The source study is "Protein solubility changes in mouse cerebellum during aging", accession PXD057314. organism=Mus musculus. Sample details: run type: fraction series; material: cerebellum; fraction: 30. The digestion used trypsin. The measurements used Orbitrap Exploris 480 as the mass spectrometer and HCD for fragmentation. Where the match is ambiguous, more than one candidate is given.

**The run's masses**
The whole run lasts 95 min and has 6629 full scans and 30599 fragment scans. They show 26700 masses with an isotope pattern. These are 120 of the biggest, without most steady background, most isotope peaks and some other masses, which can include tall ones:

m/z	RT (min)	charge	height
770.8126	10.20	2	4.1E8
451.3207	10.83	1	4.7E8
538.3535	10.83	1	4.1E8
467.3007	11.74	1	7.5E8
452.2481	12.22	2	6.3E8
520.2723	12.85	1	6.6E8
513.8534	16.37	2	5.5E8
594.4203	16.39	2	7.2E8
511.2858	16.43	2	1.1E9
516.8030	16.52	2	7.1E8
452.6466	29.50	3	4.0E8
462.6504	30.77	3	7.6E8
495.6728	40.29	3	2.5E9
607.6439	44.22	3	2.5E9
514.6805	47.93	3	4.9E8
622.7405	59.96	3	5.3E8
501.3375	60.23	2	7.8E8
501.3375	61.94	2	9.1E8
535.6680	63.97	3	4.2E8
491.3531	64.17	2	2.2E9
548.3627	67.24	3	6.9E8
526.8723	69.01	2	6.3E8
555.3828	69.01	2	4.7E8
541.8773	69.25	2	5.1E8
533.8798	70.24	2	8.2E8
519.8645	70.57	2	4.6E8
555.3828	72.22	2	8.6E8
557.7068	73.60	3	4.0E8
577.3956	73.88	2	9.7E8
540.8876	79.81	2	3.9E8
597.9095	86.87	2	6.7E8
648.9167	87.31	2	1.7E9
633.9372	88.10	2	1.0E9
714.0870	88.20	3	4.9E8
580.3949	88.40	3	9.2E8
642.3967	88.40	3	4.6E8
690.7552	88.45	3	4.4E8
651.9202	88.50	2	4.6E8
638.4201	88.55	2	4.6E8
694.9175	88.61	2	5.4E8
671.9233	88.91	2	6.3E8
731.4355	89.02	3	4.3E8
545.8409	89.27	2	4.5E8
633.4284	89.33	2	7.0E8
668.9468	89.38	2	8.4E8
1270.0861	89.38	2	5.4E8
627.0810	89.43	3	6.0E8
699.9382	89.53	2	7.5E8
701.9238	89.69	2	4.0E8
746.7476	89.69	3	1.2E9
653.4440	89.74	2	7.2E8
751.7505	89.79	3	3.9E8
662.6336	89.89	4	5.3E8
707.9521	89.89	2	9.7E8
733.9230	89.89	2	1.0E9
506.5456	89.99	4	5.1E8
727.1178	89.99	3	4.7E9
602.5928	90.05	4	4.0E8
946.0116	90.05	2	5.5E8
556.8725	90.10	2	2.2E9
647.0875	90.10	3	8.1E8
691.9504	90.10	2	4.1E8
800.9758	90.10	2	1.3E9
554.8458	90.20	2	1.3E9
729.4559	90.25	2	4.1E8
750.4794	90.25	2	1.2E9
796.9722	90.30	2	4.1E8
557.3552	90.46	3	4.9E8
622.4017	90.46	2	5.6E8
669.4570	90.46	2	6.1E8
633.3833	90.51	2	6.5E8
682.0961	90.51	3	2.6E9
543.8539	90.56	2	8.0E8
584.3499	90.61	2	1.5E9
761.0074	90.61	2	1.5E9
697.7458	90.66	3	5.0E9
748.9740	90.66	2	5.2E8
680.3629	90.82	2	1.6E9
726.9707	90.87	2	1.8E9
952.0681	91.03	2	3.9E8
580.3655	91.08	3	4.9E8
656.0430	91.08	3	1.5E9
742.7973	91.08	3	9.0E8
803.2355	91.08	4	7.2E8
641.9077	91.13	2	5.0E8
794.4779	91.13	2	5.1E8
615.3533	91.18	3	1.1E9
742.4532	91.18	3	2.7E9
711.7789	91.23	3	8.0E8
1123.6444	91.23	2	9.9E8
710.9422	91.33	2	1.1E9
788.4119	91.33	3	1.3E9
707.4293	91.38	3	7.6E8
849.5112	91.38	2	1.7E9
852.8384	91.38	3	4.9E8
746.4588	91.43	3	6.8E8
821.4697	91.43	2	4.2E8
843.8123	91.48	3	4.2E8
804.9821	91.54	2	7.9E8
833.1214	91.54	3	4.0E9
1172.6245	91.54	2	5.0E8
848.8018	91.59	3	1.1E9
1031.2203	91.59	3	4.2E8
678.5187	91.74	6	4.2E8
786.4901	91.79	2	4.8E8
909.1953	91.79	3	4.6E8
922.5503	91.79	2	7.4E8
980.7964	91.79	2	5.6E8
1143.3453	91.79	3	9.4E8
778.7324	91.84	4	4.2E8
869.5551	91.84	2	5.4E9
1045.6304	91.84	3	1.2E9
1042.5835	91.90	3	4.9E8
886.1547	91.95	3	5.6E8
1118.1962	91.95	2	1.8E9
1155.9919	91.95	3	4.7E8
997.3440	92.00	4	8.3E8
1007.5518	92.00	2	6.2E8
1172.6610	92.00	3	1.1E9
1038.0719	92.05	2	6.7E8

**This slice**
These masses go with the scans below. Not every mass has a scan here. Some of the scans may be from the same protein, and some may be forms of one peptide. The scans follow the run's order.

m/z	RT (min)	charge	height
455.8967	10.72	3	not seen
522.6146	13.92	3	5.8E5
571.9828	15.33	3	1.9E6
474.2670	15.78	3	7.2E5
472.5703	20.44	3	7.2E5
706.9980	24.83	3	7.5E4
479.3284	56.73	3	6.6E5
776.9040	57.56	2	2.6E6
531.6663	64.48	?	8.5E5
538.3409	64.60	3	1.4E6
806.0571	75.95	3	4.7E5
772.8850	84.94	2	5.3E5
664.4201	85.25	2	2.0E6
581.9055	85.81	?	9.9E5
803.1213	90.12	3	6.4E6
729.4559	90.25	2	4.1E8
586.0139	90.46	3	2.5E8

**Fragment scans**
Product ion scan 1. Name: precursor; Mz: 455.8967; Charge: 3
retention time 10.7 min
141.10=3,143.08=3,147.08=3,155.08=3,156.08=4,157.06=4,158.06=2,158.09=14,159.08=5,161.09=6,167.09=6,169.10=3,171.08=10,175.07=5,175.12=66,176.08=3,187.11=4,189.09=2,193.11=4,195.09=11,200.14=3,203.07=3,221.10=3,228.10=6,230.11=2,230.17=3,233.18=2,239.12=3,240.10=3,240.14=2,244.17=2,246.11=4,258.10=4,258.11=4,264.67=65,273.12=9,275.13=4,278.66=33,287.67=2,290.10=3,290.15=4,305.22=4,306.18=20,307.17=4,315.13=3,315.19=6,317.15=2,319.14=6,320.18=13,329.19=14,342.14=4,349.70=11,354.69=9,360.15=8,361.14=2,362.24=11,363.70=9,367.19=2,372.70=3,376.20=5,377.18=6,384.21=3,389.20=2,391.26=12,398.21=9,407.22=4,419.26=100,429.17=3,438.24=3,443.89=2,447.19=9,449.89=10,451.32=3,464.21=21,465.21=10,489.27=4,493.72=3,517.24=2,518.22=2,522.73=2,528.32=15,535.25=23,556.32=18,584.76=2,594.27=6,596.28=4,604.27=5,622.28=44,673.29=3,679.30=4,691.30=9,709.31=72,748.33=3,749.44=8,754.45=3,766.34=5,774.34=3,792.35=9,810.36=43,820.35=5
Fragment matches: 419.26 = b2 | 709.31 = y7 | 175.12 = y1 | 622.28 = y6 | 810.36 = y8 | 278.66 = b3++ | 535.25 = y5 | 464.21 = y4 | 556.32 = b3 | 528.32 = a3 | 158.09 = y1-NH3 | 329.19 = b4++ | 320.18 = b4-H2O++ | 391.26 = a2 | 362.24 = b1 | 195.09 = internal-GH | 171.08 = internal-TS-H2O | 449.89 = prec-H2O+++ | 465.21 = y9-H2O++ | 691.30 = y7-H2O | 792.35 = y8-H2O | 363.70 = b5-H2O++ | 447.19 = y4-NH3 | 273.12 = y2-NH3 | 360.15 = y3-NH3 | 228.10 = internal-SSA-H2O | 161.09 = internal-TS-CO | 167.09 = internal-GH-CO | 377.18 = y3 | 175.07 = internal-SS | 604.27 = y6-H2O | 159.08 = internal-SA | 157.06 = internal-SS-H2O | 596.28 = b10++ | 290.15 = y2 | 407.22 = b6-H2O++ | 305.22 = whole tag | 246.11 = internal-SSA | 493.72 = y10-H2O++ | 290.10 = internal-SSD | 203.07 = internal-SD | 239.12 = internal-HT | 221.10 = internal-HT-H2O | 147.08 = internal-SS-CO | 372.70 = b5++ | 189.09 = internal-TS | 518.22 = y5-NH3 | 517.24 = y5-H2O | 361.14 = internal-ASSD
Rank 1: [+304.2071]-GGHTSSASSDR, probability 99%
Source protein: PR domain zinc finger protein 2 (Prdm2, A2A7B5)

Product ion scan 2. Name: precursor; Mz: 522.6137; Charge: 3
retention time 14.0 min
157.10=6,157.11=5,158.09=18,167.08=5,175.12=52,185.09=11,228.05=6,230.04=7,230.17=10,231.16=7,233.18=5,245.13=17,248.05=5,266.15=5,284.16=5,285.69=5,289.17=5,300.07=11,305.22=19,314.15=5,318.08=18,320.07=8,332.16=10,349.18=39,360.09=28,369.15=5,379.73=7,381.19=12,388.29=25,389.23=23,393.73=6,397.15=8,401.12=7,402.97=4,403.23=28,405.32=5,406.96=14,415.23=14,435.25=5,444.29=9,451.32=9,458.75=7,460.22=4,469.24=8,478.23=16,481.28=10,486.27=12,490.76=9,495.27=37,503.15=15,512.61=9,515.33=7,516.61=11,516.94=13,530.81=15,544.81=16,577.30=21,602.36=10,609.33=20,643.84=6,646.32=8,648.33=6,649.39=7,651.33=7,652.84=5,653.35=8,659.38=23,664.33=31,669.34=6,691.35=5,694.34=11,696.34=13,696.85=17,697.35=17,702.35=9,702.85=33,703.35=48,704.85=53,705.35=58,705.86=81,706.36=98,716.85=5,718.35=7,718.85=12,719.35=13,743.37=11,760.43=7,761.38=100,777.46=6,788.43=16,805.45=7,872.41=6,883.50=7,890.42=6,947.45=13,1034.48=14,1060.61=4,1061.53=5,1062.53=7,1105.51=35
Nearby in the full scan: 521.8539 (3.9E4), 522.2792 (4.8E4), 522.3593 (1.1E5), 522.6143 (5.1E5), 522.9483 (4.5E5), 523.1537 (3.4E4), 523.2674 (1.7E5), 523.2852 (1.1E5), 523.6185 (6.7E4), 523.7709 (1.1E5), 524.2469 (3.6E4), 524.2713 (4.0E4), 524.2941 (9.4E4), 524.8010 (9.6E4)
Fragment matches: 761.38 = y7 | 175.12 = y1 | 349.18 = y3 | 495.27 = b7++ | 1105.51 = y11 | 664.33 = y6 | 403.23 = b5++ | 659.38 = b4-NH3 | 577.30 = y5 | 609.33 = b9++ | 305.22 = whole tag | 158.09 = y1-NH3 | 245.13 = y2-NH3 | 788.43 = b5-NH3 | 544.81 = b8++ | 478.23 = y4 | 1034.48 = y10 | 947.45 = y9 | 516.94 = prec-H2O+++ M+1 | 486.27 = b7-H2O++ | 381.19 = y7++ | 516.61 = prec-H2O+++ | 743.37 = y7-H2O | 185.09 = internal-PS | 332.16 = y3-NH3 | 602.36 = b3-NH3 | 646.32 = y6-H2O | 515.33 = b2-NH3 | 231.16 = b1++ | 805.45 = b5 | 643.84 = b10-H2O++ | 777.46 = a5 | 157.10 = internal-PS-CO | 872.41 = y8-H2O | 890.42 = y8 | 266.15 = internal-PSV-H2O | 167.08 = internal-PS-H2O | 284.16 = internal-PSV | 652.84 = b10++ | 157.11 = y1-H2O | 460.22 = y4-H2O
Rank 1: [+304.2071]-RASGEPSVESSR, probability 99%
Source protein: Dihydropyrimidinase-related protein 2 (Dpysl2, A0AAQ4VMY7)

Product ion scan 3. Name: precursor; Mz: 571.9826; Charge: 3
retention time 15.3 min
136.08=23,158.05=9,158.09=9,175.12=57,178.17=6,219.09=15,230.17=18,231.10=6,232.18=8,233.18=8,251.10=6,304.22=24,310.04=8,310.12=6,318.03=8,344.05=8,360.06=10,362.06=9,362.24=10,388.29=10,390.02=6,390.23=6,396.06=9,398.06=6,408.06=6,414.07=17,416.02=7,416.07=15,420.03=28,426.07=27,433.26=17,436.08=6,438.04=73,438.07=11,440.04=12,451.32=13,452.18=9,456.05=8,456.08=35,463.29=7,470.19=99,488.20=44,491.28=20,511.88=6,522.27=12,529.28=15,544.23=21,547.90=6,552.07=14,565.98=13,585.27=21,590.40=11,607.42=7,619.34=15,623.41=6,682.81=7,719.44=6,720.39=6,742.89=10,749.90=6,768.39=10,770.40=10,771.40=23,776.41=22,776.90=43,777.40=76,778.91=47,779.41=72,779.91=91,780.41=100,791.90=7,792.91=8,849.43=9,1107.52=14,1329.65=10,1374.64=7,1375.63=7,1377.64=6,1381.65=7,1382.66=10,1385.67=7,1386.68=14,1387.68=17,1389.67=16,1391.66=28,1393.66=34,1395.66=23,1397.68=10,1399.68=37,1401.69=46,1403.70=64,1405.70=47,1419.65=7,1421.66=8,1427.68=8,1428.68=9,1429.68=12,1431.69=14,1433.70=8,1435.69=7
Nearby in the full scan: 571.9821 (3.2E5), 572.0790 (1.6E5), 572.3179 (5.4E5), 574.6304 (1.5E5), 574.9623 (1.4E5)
Fragment matches: 175.12 = y1 | 304.22 = y2++ | 491.28 = b2 | 433.26 = y4++ | 619.34 = b3 | 1107.52 = b7 | 565.98 = prec-H2O+++ | 590.40 = y2-NH3 | 362.24 = b1 | 158.09 = y1-NH3 | 849.43 = b5 | 607.42 = y2 | 463.29 = a2 | 720.39 = b4 | 719.44 = y3-NH3
Rank 1: [+304.2071]-GEQTEEEK[+304.2071]R, probability 90%
Source protein: Ral guanine nucleotide dissociation stimulator-like 3 (Rgl3, Q3UYI5)

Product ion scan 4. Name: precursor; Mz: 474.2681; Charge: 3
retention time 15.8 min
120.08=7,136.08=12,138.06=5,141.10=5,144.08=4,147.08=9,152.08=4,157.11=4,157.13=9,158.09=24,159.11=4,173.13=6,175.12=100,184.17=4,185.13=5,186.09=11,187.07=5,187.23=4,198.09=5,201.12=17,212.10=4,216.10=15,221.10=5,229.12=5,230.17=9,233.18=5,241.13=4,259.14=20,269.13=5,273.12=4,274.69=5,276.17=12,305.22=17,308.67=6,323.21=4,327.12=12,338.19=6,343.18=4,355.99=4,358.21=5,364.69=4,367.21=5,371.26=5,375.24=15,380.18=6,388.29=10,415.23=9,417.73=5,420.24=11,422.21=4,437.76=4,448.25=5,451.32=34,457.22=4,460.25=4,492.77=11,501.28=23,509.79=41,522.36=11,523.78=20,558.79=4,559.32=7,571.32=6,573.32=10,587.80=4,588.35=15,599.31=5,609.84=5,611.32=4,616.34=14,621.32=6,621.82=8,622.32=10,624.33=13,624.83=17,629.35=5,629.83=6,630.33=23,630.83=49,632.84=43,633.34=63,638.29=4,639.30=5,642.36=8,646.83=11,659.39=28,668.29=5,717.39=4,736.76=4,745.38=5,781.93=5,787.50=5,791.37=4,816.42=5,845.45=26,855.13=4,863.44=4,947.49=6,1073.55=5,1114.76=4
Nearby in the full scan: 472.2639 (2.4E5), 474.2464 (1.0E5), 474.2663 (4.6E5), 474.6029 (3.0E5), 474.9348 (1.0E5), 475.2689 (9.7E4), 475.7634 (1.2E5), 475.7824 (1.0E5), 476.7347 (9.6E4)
Fragment matches: 175.12 = y1 | 659.39 = y6 | 845.45 = y8 | 158.09 = y1-NH3 | 501.28 = y9++ | 259.14 = y2-NH3 | 523.78 = b7++ | 305.22 = whole tag | 588.35 = y5 | 375.24 = y3 | 616.34 = b3-NH3 | 276.17 = y2 | 420.24 = b1 | 492.77 = y9-NH3++ | 573.32 = b8++ | 642.36 = y6-NH3 | 559.32 = b2-NH3 | 947.49 = b6 | 308.67 = b3-NH3++ | 571.32 = y5-NH3 | 816.42 = b5-NH3 | 358.21 = y3-NH3 | 745.38 = b4-NH3 | 343.18 = internal-RGE | 157.11 = y1-H2O
Rank 1: [+304.2071]-DRGEANVVTR, probability 99%
Source protein: Protein C3orf33 homolog (Q8BN57)

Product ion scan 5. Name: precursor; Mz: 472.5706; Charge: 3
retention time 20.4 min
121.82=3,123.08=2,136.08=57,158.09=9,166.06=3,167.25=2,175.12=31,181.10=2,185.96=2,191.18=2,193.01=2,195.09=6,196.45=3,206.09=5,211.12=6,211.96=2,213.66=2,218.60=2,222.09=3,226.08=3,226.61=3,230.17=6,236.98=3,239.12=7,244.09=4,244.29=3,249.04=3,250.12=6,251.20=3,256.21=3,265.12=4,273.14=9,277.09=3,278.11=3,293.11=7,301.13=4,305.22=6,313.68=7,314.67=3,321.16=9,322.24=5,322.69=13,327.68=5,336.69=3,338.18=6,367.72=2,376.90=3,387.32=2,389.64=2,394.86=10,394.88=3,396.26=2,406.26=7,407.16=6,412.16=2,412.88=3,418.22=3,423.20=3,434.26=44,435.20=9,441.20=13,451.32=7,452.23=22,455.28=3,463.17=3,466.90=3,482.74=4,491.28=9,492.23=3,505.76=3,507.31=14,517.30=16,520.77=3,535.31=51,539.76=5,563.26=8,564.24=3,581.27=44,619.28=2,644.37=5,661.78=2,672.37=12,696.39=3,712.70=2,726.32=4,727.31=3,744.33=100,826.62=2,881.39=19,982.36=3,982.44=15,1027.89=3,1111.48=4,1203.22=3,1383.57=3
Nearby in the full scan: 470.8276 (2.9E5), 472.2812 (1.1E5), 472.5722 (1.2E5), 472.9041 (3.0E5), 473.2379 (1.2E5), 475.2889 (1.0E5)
Fragment matches: 744.33 = y5 | 136.08 = imm Y | 535.31 = b2 | 581.27 = y4 | 434.26 = b1 | 175.12 = y1 | 452.23 = y3 | 881.39 = y6 | 517.30 = b2-H2O | 982.44 = y7 | 507.31 = a2 | 441.20 = y6++ | 672.37 = b3 | 321.16 = y2-NH3 | 435.20 = y3-NH3 | 158.09 = y1-NH3 | 273.14 = internal-HY-CO | 563.26 = y4-H2O | 239.12 = internal-TH | 406.26 = a1 | 293.11 = internal-YE | 338.18 = y2 | 211.12 = internal-TH-CO | 250.12 = internal-NY-CO | 305.22 = whole tag | 407.16 = internal-YEN | 539.76 = b6++ | 644.37 = a3 | 327.68 = b3-H2O++ | 301.13 = internal-HY | 244.09 = internal-EN | 482.74 = b5++ | 726.32 = y5-H2O | 265.12 = internal-YE-CO | 336.69 = b3++ | 727.31 = y5-NH3 | 564.24 = y4-NH3 | 418.22 = b4++ | 278.11 = internal-NY | 226.08 = internal-EN-H2O
Rank 1: [+304.2071]-ETHYENYR, probability 99%
Source protein: Septin-4 (Septin4, P28661)

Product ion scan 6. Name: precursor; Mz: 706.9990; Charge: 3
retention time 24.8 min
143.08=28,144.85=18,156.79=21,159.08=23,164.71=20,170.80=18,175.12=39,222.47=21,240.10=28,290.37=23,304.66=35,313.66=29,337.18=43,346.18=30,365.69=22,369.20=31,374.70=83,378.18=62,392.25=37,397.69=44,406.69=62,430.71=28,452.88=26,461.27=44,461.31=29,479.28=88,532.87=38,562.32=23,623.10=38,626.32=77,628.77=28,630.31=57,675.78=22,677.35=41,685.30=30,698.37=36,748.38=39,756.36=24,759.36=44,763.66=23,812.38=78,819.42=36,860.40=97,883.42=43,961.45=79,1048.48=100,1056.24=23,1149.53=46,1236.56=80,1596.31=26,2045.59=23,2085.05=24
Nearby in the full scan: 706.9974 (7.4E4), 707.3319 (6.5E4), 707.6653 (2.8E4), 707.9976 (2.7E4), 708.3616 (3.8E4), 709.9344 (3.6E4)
Fragment matches: 1048.48 = y9 | 860.40 = y7 | 479.28 = b2 | 1236.56 = y11 | 961.45 = y8 | 812.38 = b5 | 626.32 = b3 | 630.31 = y5 | 1149.53 = y10 | 461.27 = b2-H2O | 759.36 = y6 | 883.42 = b6 | 748.38 = b5-CH4SO | 175.12 = y1 | 392.25 = b1 | 819.42 = b6-CH4SO | 369.20 = y3 | 430.71 = y7++ | 562.32 = b3-CH4SO | 159.08 = internal-AS
Rank 1: [+304.2071]-SSM[+15.9949]EGASTSTTENFGHR, probability 99%
Source protein: F-box only protein 11 (Fbxo11, Q7TPD1)

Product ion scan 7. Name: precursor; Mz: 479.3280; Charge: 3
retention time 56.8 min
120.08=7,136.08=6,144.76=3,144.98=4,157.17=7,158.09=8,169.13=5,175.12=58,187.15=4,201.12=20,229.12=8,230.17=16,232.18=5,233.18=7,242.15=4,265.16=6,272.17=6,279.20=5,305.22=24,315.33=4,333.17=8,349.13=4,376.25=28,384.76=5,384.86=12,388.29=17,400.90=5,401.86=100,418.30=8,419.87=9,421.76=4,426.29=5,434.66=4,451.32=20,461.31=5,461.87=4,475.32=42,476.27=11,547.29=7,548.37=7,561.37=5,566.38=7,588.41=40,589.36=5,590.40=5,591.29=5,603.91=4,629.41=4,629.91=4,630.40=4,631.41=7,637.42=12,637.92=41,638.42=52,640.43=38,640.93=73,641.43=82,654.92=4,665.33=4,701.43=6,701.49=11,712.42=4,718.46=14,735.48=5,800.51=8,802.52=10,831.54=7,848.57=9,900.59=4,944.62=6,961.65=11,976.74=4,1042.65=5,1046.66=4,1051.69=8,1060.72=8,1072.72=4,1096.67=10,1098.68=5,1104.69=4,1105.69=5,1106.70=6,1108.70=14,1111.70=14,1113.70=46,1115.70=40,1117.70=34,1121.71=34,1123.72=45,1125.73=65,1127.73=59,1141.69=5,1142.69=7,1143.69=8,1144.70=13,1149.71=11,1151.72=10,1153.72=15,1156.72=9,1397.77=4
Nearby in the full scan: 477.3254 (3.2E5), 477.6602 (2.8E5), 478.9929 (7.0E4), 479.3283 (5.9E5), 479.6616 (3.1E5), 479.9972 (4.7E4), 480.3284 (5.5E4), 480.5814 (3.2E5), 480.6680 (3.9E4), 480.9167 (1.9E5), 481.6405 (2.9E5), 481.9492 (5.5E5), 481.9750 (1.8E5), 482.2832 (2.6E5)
Fragment matches: 175.12 = y1 | 475.32 = b2 | 588.41 = b3 | 376.25 = b1 | 305.22 = whole tag | 718.46 = y3-NH3 | 701.49 = b4 | 961.65 = y5 | 848.57 = y4 | 1060.72 = y6 | 158.09 = y1-NH3 | 831.54 = y4-NH3 | 944.62 = y5-NH3 | 735.48 = y3 | 590.40 = y2-NH3
Rank 1: [+304.2071]-AVIIQK[+304.2071]R, probability 80%; none of these, probability 20%
Source protein: Unconventional myosin-Va (Myo5a, Q99104), if the peptide is right

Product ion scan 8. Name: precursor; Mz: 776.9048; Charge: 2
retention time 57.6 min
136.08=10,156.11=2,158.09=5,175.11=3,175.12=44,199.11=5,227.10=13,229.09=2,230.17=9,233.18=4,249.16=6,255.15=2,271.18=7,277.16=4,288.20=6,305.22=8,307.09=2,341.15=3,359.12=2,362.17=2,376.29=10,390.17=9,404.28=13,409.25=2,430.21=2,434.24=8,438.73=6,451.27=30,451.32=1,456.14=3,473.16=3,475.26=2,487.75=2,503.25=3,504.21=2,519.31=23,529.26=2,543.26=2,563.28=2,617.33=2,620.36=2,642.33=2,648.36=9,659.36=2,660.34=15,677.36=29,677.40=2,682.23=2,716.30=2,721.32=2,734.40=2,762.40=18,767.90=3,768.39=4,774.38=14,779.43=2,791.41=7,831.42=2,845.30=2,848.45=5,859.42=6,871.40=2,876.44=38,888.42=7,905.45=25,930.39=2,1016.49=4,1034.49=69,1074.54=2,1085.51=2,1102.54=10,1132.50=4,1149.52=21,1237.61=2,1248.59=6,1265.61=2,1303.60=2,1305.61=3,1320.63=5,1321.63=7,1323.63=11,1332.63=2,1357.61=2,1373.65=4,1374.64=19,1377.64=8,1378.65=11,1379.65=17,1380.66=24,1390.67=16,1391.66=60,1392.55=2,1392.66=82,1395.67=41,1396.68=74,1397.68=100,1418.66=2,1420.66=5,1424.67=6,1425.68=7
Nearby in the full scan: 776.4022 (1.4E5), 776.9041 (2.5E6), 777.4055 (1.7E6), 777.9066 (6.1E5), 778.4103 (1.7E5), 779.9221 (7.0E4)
Fragment matches: 1034.49 = y8 | 175.12 = y1 | 876.44 = b5 | 451.27 = y3 | 677.36 = y5 | 905.45 = y7 | 519.31 = b2 | 1149.52 = y9 | 762.40 = b4 | 660.34 = y5-NH3 | 774.38 = y6-NH3 | 227.10 = internal-PE | 404.28 = b1 | 136.08 = imm Y | 376.29 = a1 | 1102.54 = b7 | 648.36 = b3 | 390.17 = internal-PEY | 305.22 = whole tag | 434.24 = y3-NH3 | 791.41 = y6 | 271.18 = y2-NH3 | 888.42 = y7-NH3 | 249.16 = internal-YL-CO | 859.42 = b5-NH3 | 288.20 = y2 | 848.45 = a5 | 199.11 = internal-PE-CO | 158.09 = y1-NH3 | 768.39 = prec-NH3++ | 277.16 = internal-YL | 1132.50 = y9-NH3 | 1016.49 = y8-H2O | 473.16 = internal-DENN | 341.15 = internal-NPE | 767.90 = prec-H2O++ | 503.25 = internal-PEYL | 1074.54 = a7 | 1237.61 = a8 | 1085.51 = b7-NH3 | 734.40 = a4 | 1265.61 = b8 | 359.12 = internal-DEN | 504.21 = internal-NPEY | 229.09 = internal-NN | 620.36 = a3 | 659.36 = y5-H2O | 563.28 = y4-NH3
Rank 1: [+304.2071]-VDENNPEYLR, probability 99%
Source protein: Alpha-adducin (Add1, Q9QYC0)

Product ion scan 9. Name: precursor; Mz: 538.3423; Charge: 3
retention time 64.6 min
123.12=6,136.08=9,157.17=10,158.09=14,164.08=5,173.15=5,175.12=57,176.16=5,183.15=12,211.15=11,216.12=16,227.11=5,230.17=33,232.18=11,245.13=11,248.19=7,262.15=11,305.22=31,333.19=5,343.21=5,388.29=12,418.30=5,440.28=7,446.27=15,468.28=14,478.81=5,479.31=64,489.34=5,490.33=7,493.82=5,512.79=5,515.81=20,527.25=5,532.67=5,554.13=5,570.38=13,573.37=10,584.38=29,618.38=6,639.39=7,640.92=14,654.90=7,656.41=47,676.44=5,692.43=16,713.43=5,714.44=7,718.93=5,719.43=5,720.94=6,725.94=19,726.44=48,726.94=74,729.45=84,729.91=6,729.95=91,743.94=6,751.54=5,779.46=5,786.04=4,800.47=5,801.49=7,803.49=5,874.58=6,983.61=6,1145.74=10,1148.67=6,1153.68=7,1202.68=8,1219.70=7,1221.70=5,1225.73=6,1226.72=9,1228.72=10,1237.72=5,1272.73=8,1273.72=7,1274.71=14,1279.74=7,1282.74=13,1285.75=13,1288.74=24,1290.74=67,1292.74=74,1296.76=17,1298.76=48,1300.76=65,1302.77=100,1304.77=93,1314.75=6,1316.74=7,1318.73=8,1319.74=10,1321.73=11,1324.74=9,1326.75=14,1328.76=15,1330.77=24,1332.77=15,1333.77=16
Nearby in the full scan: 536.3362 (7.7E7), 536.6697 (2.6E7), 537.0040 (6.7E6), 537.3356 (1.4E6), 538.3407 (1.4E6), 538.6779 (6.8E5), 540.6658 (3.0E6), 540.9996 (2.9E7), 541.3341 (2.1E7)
Fragment matches: 479.31 = b3++ | 175.12 = y1 | 656.41 = y6 | 305.22 = whole tag | 584.38 = b5++ | 446.27 = y4 | 158.09 = y1-NH3 | 468.28 = b1 | 640.92 = b6++ | 245.13 = y2-NH3 | 262.15 = y2 | 1145.74 = y8 | 573.37 = y8++ | 136.08 = imm Y | 440.28 = a1 | 639.39 = y6-NH3 | 333.19 = y3 | 676.44 = b7++ | 532.67 = prec-NH3+++
Rank 1: [+304.2071]-YGK[+304.2071]PILASR, probability 99%
Source protein: B-TFIID TATA-box binding protein associated factor 1 (Btaf1, E9QAE3)

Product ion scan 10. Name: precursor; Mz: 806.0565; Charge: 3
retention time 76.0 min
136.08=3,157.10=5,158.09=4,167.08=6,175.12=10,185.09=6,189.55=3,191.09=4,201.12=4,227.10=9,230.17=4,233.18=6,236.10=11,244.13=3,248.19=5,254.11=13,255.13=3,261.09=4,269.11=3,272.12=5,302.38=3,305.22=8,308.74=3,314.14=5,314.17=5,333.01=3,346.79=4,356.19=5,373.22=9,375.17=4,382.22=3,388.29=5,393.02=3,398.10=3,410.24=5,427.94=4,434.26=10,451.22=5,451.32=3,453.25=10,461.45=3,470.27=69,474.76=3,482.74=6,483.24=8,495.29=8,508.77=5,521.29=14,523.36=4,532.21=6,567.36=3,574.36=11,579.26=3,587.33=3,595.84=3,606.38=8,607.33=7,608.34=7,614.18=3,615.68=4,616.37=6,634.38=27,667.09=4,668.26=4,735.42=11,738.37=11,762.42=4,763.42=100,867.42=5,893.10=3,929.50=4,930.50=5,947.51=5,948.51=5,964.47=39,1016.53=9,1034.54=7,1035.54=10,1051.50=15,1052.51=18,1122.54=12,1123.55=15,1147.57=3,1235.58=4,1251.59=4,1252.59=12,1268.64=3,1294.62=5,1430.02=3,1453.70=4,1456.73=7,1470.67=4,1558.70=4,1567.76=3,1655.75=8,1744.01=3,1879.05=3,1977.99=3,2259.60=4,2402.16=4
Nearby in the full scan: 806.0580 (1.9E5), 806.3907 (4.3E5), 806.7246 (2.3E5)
Fragment matches: 763.42 = b4 | 470.27 = y4 | 964.47 = y8 | 634.38 = b3 | 1052.51 = y9 M+1 | 1123.55 = y10 M+1 | 1051.50 = y9 | 521.29 = b2 | 254.11 = internal-PSS-H2O | 1122.54 = y10 | 735.42 = a4 | 738.37 = y6 | 175.12 = y1 | 453.25 = y4-NH3 | 434.26 = b1 | 373.22 = y3 | 227.10 = internal-EP | 1016.53 = b7-H2O | 606.38 = a3 | 305.22 = whole tag | 483.24 = y8++ M+1 | 1034.54 = b7 | 607.33 = y5 | 482.74 = y8++ | 616.37 = b3-H2O | 185.09 = internal-PS | 167.08 = internal-PS-H2O | 532.21 = internal-PSSME | 356.19 = y3-NH3 | 867.42 = y7 | 157.10 = internal-PS-CO | 272.12 = internal-PSS | 1294.62 = b9 | 314.14 = internal-EPS | 948.51 = b6 M+1 | 947.51 = b6 | 261.09 = internal-ME | 929.50 = b6-H2O | 158.09 = y1-NH3 | 201.12 = internal-SL | 1251.59 = y11 | 269.11 = internal-MH | 1147.57 = b8-H2O
Rank 1: [+304.2071]-ESLEPSSMEASPEMHPPTR, probability 99%
Source protein: Brain-enriched guanylate kinase-associated protein (Begain, Q68EF6)

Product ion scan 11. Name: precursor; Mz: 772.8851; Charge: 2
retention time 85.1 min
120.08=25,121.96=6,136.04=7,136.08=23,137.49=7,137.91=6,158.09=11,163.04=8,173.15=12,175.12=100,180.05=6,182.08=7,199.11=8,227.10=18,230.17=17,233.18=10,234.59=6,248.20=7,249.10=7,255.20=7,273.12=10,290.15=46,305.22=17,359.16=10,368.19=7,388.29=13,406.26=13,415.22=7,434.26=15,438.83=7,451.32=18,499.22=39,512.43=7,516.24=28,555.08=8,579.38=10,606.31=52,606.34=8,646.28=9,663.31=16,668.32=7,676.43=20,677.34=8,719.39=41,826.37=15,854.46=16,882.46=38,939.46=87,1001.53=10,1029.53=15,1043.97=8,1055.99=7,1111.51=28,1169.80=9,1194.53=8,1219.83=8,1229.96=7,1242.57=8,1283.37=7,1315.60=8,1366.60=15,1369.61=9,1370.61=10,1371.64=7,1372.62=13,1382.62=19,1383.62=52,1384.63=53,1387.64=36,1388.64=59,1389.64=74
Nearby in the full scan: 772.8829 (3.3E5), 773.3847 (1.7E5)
Fragment matches: 175.12 = y1 | 939.46 = y7 | 606.31 = b3 | 290.15 = y2 | 719.39 = b4 | 499.22 = y4-NH3 | 882.46 = b5 | 1111.51 = y9 | 516.24 = y4 | 120.08 = imm F | 136.08 = imm Y | 227.10 = internal-PE | 305.22 = whole tag | 663.31 = y5 | 854.46 = a5 | 826.37 = y6 | 434.26 = b1 | 1029.53 = b6 | 406.26 = a1 | 158.09 = y1-NH3 | 273.12 = y2-NH3 | 1001.53 = a6 | 646.28 = y5-NH3 | 199.11 = internal-PE-CO
Rank 1: [+304.2071]-EGDLYFPEDR, probability 99%
Source protein: TAF6-like RNA polymerase II p300/CBP-associated factor-associated factor 65 kDa subunit 6L (Taf6l, Q8R2K4)

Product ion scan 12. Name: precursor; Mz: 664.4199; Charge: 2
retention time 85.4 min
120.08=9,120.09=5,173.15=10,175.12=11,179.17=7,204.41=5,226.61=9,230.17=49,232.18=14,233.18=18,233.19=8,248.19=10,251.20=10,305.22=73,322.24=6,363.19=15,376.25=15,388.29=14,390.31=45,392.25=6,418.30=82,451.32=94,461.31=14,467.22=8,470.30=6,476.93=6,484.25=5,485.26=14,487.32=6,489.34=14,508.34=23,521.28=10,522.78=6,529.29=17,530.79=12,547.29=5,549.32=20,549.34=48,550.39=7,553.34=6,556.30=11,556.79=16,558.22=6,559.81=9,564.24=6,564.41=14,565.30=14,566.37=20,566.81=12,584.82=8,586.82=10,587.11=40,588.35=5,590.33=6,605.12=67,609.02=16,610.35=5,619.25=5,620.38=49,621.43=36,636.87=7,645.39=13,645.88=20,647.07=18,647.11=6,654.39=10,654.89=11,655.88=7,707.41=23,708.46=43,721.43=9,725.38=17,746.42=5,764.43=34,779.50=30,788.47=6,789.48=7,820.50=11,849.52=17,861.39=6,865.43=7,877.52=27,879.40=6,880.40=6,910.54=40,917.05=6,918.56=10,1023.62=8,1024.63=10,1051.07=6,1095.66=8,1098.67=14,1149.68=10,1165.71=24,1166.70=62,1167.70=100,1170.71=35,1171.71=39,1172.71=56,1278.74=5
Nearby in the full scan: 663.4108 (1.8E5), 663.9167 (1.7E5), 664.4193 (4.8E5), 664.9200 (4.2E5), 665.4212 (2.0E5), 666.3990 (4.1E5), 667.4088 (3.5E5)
Fragment matches: 451.32 = y1 | 418.30 = b1 | 305.22 = whole tag | 620.38 = b3 | 549.34 = b2 | 390.31 = a1 | 708.46 = y4 | 910.54 = y6 | 621.43 = y3 | 764.43 = b5 | 779.50 = y5 | 877.52 = b6 | 707.41 = b4 | 849.52 = a6 | 564.41 = y2 | 746.42 = b5-H2O
Rank 1: [+304.2071]-IMASGIK[+304.2071], probability 99%
Source protein: PR domain zinc finger protein 2 (Prdm2, A2A7B5)

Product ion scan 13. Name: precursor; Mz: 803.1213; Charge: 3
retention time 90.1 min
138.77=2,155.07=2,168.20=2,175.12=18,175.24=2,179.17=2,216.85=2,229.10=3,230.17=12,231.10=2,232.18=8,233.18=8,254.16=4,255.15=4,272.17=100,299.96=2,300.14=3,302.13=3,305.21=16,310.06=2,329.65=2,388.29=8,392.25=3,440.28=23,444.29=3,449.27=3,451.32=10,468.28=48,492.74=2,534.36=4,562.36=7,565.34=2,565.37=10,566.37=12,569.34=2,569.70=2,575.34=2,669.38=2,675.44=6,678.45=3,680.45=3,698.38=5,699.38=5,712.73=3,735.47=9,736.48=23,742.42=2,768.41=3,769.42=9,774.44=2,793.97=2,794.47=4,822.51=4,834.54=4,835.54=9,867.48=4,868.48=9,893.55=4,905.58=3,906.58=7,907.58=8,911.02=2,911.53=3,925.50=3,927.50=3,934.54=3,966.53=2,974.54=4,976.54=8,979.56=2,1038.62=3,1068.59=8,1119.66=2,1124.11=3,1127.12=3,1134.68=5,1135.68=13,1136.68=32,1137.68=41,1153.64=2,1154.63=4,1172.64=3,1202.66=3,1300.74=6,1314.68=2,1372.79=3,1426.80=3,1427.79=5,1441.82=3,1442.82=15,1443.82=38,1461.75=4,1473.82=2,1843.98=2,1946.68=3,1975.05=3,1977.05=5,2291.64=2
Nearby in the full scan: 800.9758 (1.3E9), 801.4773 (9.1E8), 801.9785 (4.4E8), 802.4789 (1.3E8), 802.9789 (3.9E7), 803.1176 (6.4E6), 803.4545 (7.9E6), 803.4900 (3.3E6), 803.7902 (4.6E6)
Fragment matches: 272.17 = y2 | 175.12 = y1 | 305.21 = whole tag | 1068.59 = b14++ | 562.36 = b3 | 675.44 = b4 | 254.16 = y2-H2O | 893.55 = b6 | 255.15 = y2-NH3 | 534.36 = a3 | 822.51 = b5 | 392.25 = b1 | 911.53 = b11++ M+1 | 449.27 = b2 | 1202.66 = b9 | 911.02 = b11++ | 742.42 = internal-GHDK[+304.2071]
Rank 1: [+304.2071]-SGIIFAGHDK[+304.2071]WSLDPR, probability 99%
Source protein: Limbic system-associated membrane protein (Lsamp, Q8BLK3)

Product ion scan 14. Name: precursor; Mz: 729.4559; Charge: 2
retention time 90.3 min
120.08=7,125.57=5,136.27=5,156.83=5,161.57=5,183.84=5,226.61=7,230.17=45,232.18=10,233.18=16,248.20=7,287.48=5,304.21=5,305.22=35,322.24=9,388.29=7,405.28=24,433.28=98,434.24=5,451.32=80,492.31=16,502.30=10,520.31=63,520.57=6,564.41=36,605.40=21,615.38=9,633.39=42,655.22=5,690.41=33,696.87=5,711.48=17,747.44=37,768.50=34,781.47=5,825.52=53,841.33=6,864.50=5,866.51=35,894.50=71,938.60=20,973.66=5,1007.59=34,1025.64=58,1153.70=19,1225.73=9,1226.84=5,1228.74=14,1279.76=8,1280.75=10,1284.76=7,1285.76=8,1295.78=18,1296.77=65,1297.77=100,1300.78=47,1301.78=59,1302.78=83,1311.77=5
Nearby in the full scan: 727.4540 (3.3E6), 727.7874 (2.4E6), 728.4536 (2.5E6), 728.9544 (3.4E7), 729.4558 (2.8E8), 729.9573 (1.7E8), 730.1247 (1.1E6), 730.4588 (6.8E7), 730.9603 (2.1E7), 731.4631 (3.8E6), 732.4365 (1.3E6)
Fragment matches: 433.28 = b1 | 451.32 = y1 | 894.50 = b6 | 520.31 = b2 | 1025.64 = y7 | 825.52 = y5 | 633.39 = b3 | 747.44 = b5 | 564.41 = y2 | 305.22 = whole tag | 866.51 = a6 | 1007.59 = b7 | 768.50 = y4 | 690.41 = b4 | 405.28 = a1 | 605.40 = a3 | 938.60 = y6 | 711.48 = y3 | 492.31 = a2 | 502.30 = b2-H2O | 615.38 = b3-H2O | 120.08 = imm F
Rank 1: [+304.2071]-QSLGGFLK[+304.2071], probability 99%
Source protein: Breast carcinoma-amplified sequence 1 homolog (Bcas1, Q80YN3)

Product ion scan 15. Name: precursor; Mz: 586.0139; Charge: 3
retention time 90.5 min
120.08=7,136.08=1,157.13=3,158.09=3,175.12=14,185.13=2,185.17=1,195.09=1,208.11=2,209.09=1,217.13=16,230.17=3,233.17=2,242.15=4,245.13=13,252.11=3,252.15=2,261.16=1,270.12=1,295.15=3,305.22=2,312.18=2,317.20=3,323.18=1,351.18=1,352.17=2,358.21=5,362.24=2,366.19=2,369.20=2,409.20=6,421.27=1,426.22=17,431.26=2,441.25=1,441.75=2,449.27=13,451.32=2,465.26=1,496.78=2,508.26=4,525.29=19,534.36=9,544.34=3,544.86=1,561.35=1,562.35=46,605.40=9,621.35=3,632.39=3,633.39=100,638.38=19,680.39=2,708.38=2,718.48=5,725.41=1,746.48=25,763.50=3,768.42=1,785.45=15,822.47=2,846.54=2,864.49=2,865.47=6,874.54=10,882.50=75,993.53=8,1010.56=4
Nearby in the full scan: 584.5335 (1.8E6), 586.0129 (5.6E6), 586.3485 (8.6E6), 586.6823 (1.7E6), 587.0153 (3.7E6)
Fragment matches: 633.39 = b4 | 882.50 = y8 | 562.35 = b3 | 746.48 = b5 | 525.29 = y5 | 638.38 = y6 | 426.22 = y4 | 217.13 = internal-PF-CO | 785.45 = y7 | 175.12 = y1 | 245.13 = internal-PF | 449.27 = b2 | 874.54 = b6 | 605.40 = a4 | 534.36 = a3 | 993.53 = y9-NH3 | 120.08 = imm F | 865.47 = y8-NH3 | 409.20 = y4-NH3 | 358.21 = internal-PFL | 718.48 = a5 | 242.15 = internal-LQ | 1010.56 = y9 | 508.26 = y5-NH3 | 158.09 = y1-NH3 | 157.13 = internal-LA-CO | 544.34 = b3-H2O | 252.11 = internal-GGH | 621.35 = y6-NH3 | 295.15 = y2-NH3 | 362.24 = b1 | 233.17 = internal-FL-CO | 305.22 = whole tag | 352.17 = y3-NH3 | 431.26 = b2-H2O | 846.54 = a6 | 312.18 = y2 | 185.13 = internal-LA | 369.20 = y3 | 441.75 = y8++ | 768.42 = y7-NH3 | 351.18 = internal-VGGH | 421.27 = a2 | 195.09 = internal-GH | 261.16 = internal-FL
Rank 1: [+304.2071]-GSLALQPFLVGGHR, probability 99%
Source protein: Leucine-rich repeat LGI family member 3 (Lgi3, Q8K406)

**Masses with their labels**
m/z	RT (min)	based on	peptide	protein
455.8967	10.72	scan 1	[+304.2071]-GGHTSSASSDR	Prdm2
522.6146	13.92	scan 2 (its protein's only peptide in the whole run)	[+304.2071]-RASGEPSVESSR	Dpysl2 (rests on one peptide)
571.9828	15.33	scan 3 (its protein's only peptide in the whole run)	[+304.2071]-GEQTEEEK[+304.2071]R	Rgl3 (rests on one peptide)
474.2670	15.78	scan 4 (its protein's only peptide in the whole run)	[+304.2071]-DRGEANVVTR	Protein C3orf33 homolog (Q8BN57) (rests on one peptide)
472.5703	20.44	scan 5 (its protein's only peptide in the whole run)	[+304.2071]-ETHYENYR	Septin4 (rests on one peptide)
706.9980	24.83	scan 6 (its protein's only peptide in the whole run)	[+304.2071]-SSM[+15.9949]EGASTSTTENFGHR	Fbxo11 (rests on one peptide)
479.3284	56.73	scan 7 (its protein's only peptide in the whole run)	[+304.2071]-AVIIQK[+304.2071]R (uncertain)	Myo5a, if the peptide is right (rests on one peptide)
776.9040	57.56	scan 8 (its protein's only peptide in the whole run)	[+304.2071]-VDENNPEYLR	Add1 (rests on one peptide)
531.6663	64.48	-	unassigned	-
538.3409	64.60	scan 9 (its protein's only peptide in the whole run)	[+304.2071]-YGK[+304.2071]PILASR	Btaf1 (rests on one peptide)
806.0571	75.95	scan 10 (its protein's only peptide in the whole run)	[+304.2071]-ESLEPSSMEASPEMHPPTR	Begain (rests on one peptide)
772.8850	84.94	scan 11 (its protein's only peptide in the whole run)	[+304.2071]-EGDLYFPEDR	Taf6l (rests on one peptide)
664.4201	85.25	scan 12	[+304.2071]-IMASGIK[+304.2071]	Prdm2
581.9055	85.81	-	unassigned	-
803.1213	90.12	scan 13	[+304.2071]-SGIIFAGHDK[+304.2071]WSLDPR	Lsamp
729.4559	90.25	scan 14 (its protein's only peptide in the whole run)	[+304.2071]-QSLGGFLK[+304.2071]	Bcas1 (rests on one peptide)
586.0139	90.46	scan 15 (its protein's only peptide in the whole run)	[+304.2071]-GSLALQPFLVGGHR	Lgi3 (rests on one peptide)

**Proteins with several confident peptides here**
- Scans 1 and 12: 2 peptides of PR domain zinc finger protein 2 (Prdm2, A2A7B5). These scans cover residues 1266-1272 and 1488-1498 of its 1709 residues.